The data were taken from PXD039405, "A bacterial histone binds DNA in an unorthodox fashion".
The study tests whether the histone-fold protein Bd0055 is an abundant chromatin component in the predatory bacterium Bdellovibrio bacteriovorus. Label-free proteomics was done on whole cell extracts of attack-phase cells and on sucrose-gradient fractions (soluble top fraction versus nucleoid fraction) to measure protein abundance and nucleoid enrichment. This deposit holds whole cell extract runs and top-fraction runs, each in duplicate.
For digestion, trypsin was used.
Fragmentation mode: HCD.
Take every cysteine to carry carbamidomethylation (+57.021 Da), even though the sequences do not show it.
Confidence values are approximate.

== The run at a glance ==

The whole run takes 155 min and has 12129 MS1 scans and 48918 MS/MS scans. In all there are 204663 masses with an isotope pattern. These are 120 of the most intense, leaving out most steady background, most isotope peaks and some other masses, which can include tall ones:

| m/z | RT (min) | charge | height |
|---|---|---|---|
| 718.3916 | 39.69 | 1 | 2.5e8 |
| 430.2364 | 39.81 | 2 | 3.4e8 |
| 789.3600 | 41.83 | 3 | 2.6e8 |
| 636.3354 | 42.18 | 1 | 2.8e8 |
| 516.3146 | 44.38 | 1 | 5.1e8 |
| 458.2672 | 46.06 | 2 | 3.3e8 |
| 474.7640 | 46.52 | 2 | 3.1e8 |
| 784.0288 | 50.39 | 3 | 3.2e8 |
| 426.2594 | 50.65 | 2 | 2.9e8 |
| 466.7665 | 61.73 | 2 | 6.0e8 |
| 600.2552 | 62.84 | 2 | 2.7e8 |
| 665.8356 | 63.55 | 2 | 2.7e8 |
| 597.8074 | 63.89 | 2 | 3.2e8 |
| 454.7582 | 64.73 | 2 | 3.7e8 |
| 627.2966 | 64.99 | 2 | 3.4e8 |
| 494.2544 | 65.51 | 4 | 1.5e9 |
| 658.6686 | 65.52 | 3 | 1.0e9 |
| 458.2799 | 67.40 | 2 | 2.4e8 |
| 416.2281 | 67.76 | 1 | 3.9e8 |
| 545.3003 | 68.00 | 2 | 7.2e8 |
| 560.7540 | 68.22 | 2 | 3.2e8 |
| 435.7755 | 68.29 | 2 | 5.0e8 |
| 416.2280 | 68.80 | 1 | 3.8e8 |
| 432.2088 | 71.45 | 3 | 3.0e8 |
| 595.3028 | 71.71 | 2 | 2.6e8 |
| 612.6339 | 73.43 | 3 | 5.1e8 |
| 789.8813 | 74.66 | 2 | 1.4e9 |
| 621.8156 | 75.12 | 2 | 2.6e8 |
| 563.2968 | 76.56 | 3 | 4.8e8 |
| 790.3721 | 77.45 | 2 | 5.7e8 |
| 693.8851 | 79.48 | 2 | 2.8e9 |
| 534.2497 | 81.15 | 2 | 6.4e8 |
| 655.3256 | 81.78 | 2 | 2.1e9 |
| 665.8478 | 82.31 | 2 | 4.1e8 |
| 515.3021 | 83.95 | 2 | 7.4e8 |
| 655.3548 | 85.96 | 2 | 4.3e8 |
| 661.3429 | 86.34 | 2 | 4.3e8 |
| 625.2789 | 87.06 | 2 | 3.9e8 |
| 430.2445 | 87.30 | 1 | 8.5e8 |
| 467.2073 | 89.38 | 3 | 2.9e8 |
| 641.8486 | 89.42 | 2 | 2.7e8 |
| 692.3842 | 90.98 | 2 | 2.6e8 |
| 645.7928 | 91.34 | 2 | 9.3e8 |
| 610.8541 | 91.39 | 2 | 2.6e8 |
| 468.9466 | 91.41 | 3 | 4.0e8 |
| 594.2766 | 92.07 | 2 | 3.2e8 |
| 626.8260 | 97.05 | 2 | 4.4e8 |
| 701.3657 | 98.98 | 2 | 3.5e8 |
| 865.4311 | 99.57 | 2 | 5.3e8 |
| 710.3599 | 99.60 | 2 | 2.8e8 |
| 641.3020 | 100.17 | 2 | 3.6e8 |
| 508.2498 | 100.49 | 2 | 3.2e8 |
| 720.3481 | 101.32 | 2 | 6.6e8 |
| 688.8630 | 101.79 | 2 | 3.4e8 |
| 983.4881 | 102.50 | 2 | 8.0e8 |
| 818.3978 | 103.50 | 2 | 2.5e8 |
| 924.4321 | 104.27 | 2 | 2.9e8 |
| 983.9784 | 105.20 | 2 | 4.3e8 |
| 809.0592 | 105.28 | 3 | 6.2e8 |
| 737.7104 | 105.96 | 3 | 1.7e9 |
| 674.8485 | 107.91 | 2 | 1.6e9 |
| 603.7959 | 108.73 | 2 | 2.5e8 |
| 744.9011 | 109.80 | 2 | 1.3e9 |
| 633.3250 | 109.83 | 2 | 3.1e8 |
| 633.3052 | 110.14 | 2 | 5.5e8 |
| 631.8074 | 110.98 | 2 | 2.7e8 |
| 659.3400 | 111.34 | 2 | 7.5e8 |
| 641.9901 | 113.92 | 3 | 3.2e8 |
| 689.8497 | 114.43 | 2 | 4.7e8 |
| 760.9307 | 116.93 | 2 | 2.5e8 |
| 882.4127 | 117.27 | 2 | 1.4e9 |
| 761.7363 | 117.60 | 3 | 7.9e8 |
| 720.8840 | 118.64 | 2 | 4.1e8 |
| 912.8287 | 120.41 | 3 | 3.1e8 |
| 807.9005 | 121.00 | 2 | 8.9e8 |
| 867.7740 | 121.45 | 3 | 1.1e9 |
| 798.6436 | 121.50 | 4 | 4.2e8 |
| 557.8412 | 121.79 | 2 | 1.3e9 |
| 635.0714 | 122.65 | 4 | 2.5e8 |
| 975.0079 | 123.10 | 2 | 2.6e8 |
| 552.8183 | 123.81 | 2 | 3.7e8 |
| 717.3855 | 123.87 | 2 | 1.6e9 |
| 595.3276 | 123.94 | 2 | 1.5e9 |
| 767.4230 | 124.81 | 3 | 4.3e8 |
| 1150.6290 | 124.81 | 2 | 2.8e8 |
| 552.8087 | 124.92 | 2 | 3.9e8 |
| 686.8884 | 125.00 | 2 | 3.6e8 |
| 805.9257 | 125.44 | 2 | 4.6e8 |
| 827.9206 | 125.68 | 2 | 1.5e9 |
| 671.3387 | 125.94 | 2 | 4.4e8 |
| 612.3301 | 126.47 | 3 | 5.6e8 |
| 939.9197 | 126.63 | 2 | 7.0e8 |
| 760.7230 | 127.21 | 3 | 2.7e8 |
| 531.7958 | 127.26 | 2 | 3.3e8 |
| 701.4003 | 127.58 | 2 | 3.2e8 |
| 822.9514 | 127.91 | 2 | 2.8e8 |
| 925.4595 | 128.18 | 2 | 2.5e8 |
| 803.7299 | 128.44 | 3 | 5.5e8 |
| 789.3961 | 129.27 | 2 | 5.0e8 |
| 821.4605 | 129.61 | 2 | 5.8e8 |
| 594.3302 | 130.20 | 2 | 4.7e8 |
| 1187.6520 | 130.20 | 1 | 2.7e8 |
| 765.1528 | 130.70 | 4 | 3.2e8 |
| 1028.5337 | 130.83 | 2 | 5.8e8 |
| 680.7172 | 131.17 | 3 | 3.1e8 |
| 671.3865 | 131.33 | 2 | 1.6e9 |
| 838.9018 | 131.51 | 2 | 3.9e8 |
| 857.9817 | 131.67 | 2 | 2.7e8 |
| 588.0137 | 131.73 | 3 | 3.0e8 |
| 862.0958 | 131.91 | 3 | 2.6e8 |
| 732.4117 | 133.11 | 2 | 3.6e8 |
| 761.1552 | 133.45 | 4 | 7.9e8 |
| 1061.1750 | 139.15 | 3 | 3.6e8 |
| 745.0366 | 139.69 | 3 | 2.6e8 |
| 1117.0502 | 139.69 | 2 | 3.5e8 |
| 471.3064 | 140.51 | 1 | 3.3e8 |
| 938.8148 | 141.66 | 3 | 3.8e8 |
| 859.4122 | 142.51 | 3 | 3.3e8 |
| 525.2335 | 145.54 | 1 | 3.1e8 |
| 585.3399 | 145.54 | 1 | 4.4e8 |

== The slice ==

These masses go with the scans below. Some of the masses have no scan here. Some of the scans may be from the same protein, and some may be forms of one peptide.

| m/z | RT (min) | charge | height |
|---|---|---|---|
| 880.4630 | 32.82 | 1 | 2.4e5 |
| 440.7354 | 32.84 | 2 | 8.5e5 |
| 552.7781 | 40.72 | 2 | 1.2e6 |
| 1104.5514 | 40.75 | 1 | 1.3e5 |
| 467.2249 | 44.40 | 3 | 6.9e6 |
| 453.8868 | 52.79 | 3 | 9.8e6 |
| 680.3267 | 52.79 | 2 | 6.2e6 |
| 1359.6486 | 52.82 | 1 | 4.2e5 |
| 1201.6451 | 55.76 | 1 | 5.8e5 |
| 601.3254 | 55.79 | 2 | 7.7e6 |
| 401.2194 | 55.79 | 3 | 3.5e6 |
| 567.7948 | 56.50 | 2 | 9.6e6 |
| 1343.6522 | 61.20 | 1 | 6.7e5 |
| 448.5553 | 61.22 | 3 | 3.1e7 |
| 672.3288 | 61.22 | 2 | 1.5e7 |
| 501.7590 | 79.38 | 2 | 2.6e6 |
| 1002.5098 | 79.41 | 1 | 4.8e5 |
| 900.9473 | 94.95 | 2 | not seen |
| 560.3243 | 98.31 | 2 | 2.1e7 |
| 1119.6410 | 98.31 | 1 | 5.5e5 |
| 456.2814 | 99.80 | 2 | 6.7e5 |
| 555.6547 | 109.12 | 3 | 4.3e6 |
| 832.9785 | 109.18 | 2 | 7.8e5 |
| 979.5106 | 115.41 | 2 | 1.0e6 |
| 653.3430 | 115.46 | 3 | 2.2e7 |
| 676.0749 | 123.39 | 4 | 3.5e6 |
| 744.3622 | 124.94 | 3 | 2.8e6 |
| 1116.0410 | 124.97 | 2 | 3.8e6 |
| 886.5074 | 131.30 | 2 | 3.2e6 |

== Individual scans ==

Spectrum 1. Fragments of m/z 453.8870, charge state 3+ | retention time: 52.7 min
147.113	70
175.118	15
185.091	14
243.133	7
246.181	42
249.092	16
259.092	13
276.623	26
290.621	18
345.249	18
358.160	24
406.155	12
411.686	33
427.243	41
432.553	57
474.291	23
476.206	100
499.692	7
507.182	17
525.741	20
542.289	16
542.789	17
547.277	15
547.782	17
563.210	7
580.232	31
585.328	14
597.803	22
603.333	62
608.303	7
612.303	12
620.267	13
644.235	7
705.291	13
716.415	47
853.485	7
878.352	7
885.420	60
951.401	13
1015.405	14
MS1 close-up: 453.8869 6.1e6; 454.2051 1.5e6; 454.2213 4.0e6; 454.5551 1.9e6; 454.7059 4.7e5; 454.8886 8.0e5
Annotated peaks:
147.113,y1 +K
246.181,y2 +V
345.249,y3 +V
474.291,y4 +E
603.333,y5 +E
716.415,y6 +I
853.485,y7 +H
427.243,y7^2
542.289,y9^2 +TE
507.182,b4
644.235,b5 +H
1015.405,b8 +IEE
585.328,y5-H2O
597.803,y10-H2O^2
580.232,b5-CH4SO
951.401,b8-CH4SO
249.092,a2
432.553,precursor-CH4SO^3
243.133,int IE
259.092,int EE
358.160,int EEV
542.789,y9^2 iso1
Rank 1: M(ox)ETEHIEEVVK (confidence 99%)

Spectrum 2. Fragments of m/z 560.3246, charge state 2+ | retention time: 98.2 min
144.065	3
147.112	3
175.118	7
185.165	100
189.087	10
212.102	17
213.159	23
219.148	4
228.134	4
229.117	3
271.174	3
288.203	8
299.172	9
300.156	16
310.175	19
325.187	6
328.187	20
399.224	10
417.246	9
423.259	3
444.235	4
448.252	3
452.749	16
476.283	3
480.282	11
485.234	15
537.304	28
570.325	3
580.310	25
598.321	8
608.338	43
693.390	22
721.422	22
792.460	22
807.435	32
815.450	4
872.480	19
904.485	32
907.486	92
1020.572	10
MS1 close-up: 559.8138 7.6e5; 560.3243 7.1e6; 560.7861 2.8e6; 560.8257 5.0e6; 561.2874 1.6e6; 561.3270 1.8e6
Annotated peaks:
147.112,y1 +K
310.175,y2 +Y
423.259,y3 +L
480.282,y4 +G
537.304,y5 +G
608.338,y6 +A
721.422,y7 +L
792.460,y8 +A
907.486,y9 +D
1020.572,y10 +I
213.159,b2 +VI
328.187,b3 +D
399.224,b4 +A
185.165,a2
228.134,int GGL
229.117,int ID
299.172,int LAGG
300.156,int IDA
Rank 1: VIDALAGGLYK (confidence 99%)
Probably mixed in: DTPNLYELR (2+), giving y1 175.118, y2 288.203, y3 417.246, y4 580.310, y5 693.390, y6 807.435, y7 904.485

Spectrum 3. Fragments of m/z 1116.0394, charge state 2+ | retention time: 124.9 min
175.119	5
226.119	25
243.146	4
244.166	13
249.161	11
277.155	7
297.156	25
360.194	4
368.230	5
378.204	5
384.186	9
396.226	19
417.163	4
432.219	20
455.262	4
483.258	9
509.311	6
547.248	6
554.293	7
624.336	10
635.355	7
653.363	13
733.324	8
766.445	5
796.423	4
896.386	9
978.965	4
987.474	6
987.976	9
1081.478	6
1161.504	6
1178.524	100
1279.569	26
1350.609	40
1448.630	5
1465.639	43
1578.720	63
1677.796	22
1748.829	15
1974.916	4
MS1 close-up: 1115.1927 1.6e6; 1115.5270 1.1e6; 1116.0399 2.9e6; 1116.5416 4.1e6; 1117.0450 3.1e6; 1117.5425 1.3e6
Annotated peaks:
175.119,y1 +R
432.219,y3 +QE
547.248,y4 +D
733.324,y5 +W
896.386,y6 +Y
1081.478,y8 +GQ
1178.524,y9 +P
1279.569,y10 +T
1350.609,y11 +A
1465.639,y12 +D
1578.720,y13 +L
1677.796,y14 +V
1748.829,y15 +A
987.474,y17^2 +PQ
483.258,b5
554.293,b6 +A
653.363,b7 +V
766.445,b8 +L
1161.504,y9-NH3
978.965,y17-NH3^2
635.355,b7-H2O
455.262,a5
226.119,int PQ
297.156,int PQA
384.186,int SPQA
396.226,int PQAV
509.311,int PQAVL
624.336,int PQAVLD
987.976,y17^2 iso1
Rank 1: GLSPQAVLDATPGQYWDQER (confidence 99%)

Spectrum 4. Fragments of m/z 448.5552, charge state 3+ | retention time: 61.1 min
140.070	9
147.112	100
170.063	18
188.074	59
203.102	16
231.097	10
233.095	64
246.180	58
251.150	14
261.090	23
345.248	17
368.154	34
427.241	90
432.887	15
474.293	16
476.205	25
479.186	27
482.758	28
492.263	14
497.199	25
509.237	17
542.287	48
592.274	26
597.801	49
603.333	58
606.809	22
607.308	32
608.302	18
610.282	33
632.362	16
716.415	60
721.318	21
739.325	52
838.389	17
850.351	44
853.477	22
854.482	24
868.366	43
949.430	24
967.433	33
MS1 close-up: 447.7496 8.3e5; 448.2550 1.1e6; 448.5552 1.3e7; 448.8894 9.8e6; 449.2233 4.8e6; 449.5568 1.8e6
Relative to scan 1, the neutral mass is about 16.00 Da lighter. The peaks in common include that scan's y2, y3, y4, y5, y6, y7, y7^2 and y9^2.
Annotated peaks:
147.112,y1 +K
246.180,y2 +V
345.248,y3 +V
474.293,y4 +E
603.333,y5 +E
716.415,y6 +I
853.477,y7 +H
427.241,y7^2
542.287,y9^2 +TE
606.809,y10^2 +E
261.090,b2 +ME
482.758,y8-H2O^2
597.801,y10-H2O^2
233.095,a2
203.102,int ET-CO
231.097,int ET
251.150,int HI
368.154,int TEH
497.199,int ETEH
509.237,int EHIE
607.308,y10^2 iso1
Rank 1: METEHIEEVVK (confidence 99%)

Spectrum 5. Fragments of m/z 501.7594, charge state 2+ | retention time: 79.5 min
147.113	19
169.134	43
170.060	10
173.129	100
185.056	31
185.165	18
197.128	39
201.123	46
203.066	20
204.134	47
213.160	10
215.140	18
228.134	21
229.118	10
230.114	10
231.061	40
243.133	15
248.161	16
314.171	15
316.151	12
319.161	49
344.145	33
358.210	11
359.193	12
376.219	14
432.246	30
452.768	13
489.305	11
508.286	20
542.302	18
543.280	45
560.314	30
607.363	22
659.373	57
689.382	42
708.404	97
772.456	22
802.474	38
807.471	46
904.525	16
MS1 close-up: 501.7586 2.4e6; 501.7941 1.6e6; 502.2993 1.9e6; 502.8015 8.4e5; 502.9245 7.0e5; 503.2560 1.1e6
Annotated peaks:
147.113,y1 +K
204.134,y2 +G
319.161,y3 +D
432.246,y4 +I
659.373,y6 +VQ
772.456,y7 +L
231.061,b2 +DD
344.145,b3 +L
543.280,y5-NH3
203.066,a2
316.151,a3
Rank 1: DDLVQIDGK (confidence 99%)
Probably mixed in: VPVTVIYGR (2+), giving b2 197.128, y4 508.286, y6 708.404, y7 807.471, y8 904.525

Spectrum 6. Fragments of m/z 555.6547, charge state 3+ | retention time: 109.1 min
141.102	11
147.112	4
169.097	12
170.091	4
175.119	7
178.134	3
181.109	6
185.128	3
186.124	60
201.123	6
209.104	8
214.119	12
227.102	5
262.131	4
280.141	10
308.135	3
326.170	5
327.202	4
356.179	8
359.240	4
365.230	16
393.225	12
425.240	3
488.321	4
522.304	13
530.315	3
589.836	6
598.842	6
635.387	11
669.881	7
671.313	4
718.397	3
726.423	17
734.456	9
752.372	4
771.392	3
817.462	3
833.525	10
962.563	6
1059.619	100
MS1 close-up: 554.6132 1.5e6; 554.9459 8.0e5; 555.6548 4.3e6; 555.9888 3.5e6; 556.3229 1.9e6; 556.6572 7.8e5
Annotated peaks:
175.119,y1 +R
359.240,y3 +AL
522.304,y4 +Y
635.387,y5 +I
734.456,y6 +V
833.525,y7 +V
962.563,y8 +E
1059.619,y9 +P
530.315,y9^2
598.842,y10^2 +H
669.881,y12^2 +AA
726.423,y13^2 +L
214.119,b2 +NV
327.202,b3 +L
589.836,y10-H2O^2
186.124,a2
181.109,int AH-CO
185.128,int LA
209.104,int AH
227.102,int PE
280.141,int AAH
326.170,int PEV
393.225,int LAAH
425.240,int PEVV
Rank 1: NVLAAHPEVVIYALR (confidence 99%)

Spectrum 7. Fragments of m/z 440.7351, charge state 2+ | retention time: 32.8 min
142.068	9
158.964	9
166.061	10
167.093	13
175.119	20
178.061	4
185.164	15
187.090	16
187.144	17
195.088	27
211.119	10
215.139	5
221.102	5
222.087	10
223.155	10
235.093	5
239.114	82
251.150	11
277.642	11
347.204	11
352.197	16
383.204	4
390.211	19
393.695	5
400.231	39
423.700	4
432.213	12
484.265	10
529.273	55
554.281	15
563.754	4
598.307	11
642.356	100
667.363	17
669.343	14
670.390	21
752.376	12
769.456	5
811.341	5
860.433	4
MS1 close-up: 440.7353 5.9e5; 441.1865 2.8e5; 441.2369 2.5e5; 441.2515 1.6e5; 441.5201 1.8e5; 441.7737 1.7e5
Annotated peaks:
175.119,y1 +R
400.231,y4 +GPA
529.273,y5 +E
642.356,y6 +I
390.211,y7^2 +H
239.114,b2 +TH
352.197,b3 +I
383.204,y4-NH3
221.102,b2-H2O
211.119,a2
223.155,int HI-CO
251.150,int HI
Rank 1: THIEGPAR (confidence 99%)

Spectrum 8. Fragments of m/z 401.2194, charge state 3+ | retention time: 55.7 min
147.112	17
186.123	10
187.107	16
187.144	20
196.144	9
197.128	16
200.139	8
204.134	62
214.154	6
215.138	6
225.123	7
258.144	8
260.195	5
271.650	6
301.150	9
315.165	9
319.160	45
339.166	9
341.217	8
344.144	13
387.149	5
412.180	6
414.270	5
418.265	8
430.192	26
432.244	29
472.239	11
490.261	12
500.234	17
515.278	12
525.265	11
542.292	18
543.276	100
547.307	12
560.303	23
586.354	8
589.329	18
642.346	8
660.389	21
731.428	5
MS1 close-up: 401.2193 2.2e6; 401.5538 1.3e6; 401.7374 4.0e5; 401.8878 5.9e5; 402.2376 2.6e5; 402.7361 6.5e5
Compared with scan 5, the neutral mass is about 199.13 Da heavier. The peaks in common include scan 5's y1, y2, y3 and y4. Moved by the same mass: scan 5's b2 to 430.192 (b4 here), b3 to 543.276 (b5 here).
Annotated peaks:
147.112,y1 +K
204.134,y2 +G
319.160,y3 +D
432.244,y4 +I
560.303,y5 +Q
200.139,b2 +AK
315.165,b3 +D
430.192,b4 +D
543.276,b5 +L
642.346,b6 +V
186.123,y2-H2O
187.107,y2-NH3
301.150,y3-H2O
542.292,y5-H2O
271.650,y5-H2O^2
412.180,b4-H2O
525.265,b5-H2O
515.278,a5
341.217,int LVQ
344.144,int DDL
472.239,int KDDL
Rank 1: AKDDLVQIDGK (confidence 99%)

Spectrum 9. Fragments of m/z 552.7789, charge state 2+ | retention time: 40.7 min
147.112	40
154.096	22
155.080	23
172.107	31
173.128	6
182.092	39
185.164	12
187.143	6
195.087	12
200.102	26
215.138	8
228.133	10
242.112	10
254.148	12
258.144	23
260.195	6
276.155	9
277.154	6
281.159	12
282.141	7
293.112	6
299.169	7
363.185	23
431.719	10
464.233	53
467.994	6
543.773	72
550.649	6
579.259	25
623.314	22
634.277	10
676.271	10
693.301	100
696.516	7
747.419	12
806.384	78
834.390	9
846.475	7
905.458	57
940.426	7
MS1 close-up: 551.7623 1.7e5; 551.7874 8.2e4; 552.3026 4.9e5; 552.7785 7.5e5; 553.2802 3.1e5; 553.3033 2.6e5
Annotated peaks:
147.112,y1 +K
276.155,y2 +E
363.185,y3 +S
464.233,y4 +T
579.259,y5 +D
693.301,y6 +N
806.384,y7 +I
905.458,y8 +V
200.102,b2 +QA
299.169,b3 +V
258.144,y2-H2O
676.271,y6-NH3
182.092,b2-H2O
281.159,b3-H2O
282.141,b3-NH3
623.314,b6-H2O
940.426,b9-H2O
172.107,a2
543.773,precursor-H2O^2
228.133,int IN
Rank 1: QAVINDTSEK (confidence 99%)

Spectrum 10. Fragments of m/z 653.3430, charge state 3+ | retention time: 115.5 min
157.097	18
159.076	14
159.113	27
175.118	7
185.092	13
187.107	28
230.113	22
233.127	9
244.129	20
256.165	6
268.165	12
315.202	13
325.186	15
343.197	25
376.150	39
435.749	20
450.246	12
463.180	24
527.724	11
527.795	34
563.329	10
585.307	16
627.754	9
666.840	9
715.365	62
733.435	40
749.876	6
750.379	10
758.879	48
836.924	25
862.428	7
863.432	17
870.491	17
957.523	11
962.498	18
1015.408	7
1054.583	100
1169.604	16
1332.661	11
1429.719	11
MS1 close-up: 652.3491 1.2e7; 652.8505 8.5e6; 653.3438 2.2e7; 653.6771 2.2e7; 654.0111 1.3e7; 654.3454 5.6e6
Annotated peaks:
175.118,y1 +R
450.246,y3 +QF
563.329,y4 +I
733.435,y6 +GL
870.491,y7 +H
435.749,y7^2
957.523,y8 +S
1054.583,y9 +P
527.795,y9^2
1169.604,y10 +D
585.307,y10^2
1332.661,y11 +Y
666.840,y11^2
1429.719,y12 +P
715.365,y12^2
758.879,y13^2 +S
836.924,y15^2 +GV
187.107,b2 +VS
343.197,b4 +VG
749.876,y13-H2O^2
268.165,b3-H2O
325.186,b4-H2O
159.113,a2
315.202,a4
157.097,int VG
185.092,int SP
244.129,int SVG
256.165,int VGV
376.150,int PYD
463.180,int SPYD
750.379,y13-H2O^2 iso1
Rank 1: VSVGVSPYDPSHGLIQFR (confidence 99%)

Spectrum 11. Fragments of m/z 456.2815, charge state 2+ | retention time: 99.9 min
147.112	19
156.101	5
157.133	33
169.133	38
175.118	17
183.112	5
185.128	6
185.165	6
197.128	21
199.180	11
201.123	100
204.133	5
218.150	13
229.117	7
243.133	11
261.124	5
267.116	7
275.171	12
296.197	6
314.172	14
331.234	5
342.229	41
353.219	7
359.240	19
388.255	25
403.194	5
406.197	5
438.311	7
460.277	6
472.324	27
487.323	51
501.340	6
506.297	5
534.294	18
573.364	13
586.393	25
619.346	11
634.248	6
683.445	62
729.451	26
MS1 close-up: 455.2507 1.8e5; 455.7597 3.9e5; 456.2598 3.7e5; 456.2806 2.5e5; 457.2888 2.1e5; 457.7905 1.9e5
Annotated peaks:
147.112,y1 +K
218.150,y2 +A
331.234,y3 +L
388.255,y4 +G
487.323,y5 +V
586.393,y6 +V
683.445,y7 +P
342.229,y7^2
229.117,b2 +DI
506.297,b5-H2O
201.123,a2
157.133,int LA-CO
169.133,int PV-CO
185.128,int LA
197.128,int PV
296.197,int PVV
353.219,int PVVG
Rank 1: DIPVVGLAK (confidence 99%)

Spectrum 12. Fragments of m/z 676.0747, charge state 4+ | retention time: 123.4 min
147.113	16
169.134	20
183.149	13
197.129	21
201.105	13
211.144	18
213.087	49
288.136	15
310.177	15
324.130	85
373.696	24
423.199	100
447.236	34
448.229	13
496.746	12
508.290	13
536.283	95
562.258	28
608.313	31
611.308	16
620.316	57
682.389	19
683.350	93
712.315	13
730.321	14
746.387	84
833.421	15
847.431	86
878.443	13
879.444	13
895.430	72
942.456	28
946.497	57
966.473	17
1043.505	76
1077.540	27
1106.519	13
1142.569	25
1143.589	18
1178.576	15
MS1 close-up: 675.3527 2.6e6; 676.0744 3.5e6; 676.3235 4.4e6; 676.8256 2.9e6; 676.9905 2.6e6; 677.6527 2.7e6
Annotated peaks:
147.113,y1 +K
310.177,y2 +Y
447.236,y3 +H
562.258,y4 +D
746.387,y6 +AI
373.696,y6^2
847.431,y7 +T
946.497,y8 +V
1077.540,y9 +M
324.130,b3 +DAH
423.199,b4 +V
536.283,b5 +I
683.350,b6 +F
895.430,b8 +PD
496.746,b9^2 +P
508.290,a5
213.087,int PD
Rank 1: DAHVIFPDPMGATGNTMVTAIDHYK (confidence 99%)

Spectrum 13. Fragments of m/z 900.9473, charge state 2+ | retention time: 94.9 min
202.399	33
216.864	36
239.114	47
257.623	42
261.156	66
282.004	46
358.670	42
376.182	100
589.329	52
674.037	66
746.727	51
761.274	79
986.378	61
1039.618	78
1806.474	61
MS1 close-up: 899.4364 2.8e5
Annotated peaks:
261.156,y3 +GGK
376.182,y4 +D
1039.618,y10
239.114,b2 +HT
761.274,b6
986.378,b8 +PQ
Rank 1: HTEYDDPQLIVIDGGK selected as M+1 (confidence 90%)

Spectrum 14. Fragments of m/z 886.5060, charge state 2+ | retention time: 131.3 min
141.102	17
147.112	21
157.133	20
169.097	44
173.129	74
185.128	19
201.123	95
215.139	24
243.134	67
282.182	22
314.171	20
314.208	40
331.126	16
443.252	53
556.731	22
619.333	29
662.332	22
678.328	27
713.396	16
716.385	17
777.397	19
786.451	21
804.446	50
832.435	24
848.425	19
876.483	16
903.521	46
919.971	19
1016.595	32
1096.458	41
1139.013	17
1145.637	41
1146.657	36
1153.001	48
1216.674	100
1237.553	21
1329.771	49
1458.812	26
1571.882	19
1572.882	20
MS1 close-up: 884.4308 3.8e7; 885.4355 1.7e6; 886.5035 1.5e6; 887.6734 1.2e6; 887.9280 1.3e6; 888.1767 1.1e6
Annotated peaks: -
Rank 1: not identified

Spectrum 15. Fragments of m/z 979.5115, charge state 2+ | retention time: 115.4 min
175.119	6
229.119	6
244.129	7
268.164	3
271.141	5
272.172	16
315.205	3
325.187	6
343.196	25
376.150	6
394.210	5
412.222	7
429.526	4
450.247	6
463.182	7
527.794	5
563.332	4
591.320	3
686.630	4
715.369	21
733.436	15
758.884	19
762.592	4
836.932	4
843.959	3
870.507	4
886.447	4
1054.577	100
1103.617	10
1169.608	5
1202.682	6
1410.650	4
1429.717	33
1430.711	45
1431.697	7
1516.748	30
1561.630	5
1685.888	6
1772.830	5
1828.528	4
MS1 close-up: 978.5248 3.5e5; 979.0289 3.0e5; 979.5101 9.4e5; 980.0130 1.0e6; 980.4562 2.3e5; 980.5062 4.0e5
Same neutral mass as scan 10, at another charge and at about the same time. Recurring here: that scan's y7, y9, y9^2, y10, y12, y12^2, y13^2 and y15^2.
Annotated peaks:
175.119,y1 +R
450.247,y3 +QF
563.332,y4 +I
733.436,y6 +GL
870.507,y7 +H
1054.577,y9 +PS
527.794,y9^2
1169.608,y10 +D
1429.717,y12 +PY
715.369,y12^2
1516.748,y13 +S
758.884,y13^2
836.932,y15^2 +GV
886.447,y16^2 +V
343.196,b4
268.164,b3-H2O
325.187,b4-H2O
315.205,a4
244.129,int SVG
376.150,int PYD
463.182,int SPYD
1430.711,y12 iso1
Rank 1: VSVGVSPYDPSHGLIQFR (confidence 99%)

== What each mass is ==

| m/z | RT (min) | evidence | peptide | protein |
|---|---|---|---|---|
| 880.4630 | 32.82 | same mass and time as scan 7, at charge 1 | THIEGPAR | Phosphoribosyltransferase domain-containing protein (Q6MIE3) |
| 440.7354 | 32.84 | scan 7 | THIEGPAR | Phosphoribosyltransferase domain-containing protein (Q6MIE3) |
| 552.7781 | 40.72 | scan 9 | QAVINDTSEK | uvrC |
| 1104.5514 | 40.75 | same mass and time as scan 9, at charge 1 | QAVINDTSEK | uvrC |
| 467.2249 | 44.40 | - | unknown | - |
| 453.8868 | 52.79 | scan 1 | M(ox)ETEHIEEVVK | bfr |
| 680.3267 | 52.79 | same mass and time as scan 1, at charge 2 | M(ox)ETEHIEEVVK | bfr |
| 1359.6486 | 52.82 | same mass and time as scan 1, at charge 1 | M(ox)ETEHIEEVVK | bfr |
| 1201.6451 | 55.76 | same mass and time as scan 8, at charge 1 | AKDDLVQIDGK | infA |
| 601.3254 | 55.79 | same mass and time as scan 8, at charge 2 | AKDDLVQIDGK | infA |
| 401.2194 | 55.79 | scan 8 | AKDDLVQIDGK | infA |
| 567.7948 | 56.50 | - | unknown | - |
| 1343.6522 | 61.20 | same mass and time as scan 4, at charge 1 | METEHIEEVVK | bfr |
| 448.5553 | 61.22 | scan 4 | METEHIEEVVK | bfr |
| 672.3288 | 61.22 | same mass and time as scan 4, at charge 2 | METEHIEEVVK | bfr |
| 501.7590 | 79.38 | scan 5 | DDLVQIDGK | infA |
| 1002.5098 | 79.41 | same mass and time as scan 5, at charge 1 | DDLVQIDGK | infA |
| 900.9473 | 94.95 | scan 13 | HTEYDDPQLIVIDGGK selected as M+1 | uvrC |
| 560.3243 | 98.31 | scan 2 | VIDALAGGLYK | infA |
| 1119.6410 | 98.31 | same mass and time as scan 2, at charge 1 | VIDALAGGLYK | infA |
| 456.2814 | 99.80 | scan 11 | DIPVVGLAK | uvrC |
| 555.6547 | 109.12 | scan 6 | NVLAAHPEVVIYALR | Phosphoribosyltransferase domain-containing protein (Q6MIE3) |
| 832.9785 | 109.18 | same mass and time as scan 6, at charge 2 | NVLAAHPEVVIYALR | Phosphoribosyltransferase domain-containing protein (Q6MIE3) |
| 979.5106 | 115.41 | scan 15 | VSVGVSPYDPSHGLIQFR | infA |
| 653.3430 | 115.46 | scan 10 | VSVGVSPYDPSHGLIQFR | infA |
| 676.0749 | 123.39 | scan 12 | DAHVIFPDPMGATGNTMVTAIDHYK | Phosphoribosyltransferase domain-containing protein (Q6MIE3) |
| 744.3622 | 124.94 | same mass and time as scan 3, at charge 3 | GLSPQAVLDATPGQYWDQER | Phosphoribosyltransferase domain-containing protein (Q6MIE3) |
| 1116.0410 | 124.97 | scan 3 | GLSPQAVLDATPGQYWDQER | Phosphoribosyltransferase domain-containing protein (Q6MIE3) |
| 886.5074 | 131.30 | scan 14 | unknown | - |

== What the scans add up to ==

- Scans 2, 5, 8, 10 and 15: 4 peptides of Translation initiation factor IF-1 (infA, Q6MPA6). These scans cover residues 2-23 and 53-70 of its 72 residues.
- Scans 3, 6, 7 and 12: 4 peptides of Phosphoribosyltransferase domain-containing protein (Bd3218, Q6MIE3). These scans cover residues 153-185, 201-215 and 219-238 of its 262 residues.
- Scans 9, 11 and 13: 3 peptides of UvrABC system protein C (uvrC, Q6MKS2). These scans cover residues 246-255, 460-475 and 492-500 of its 630 residues.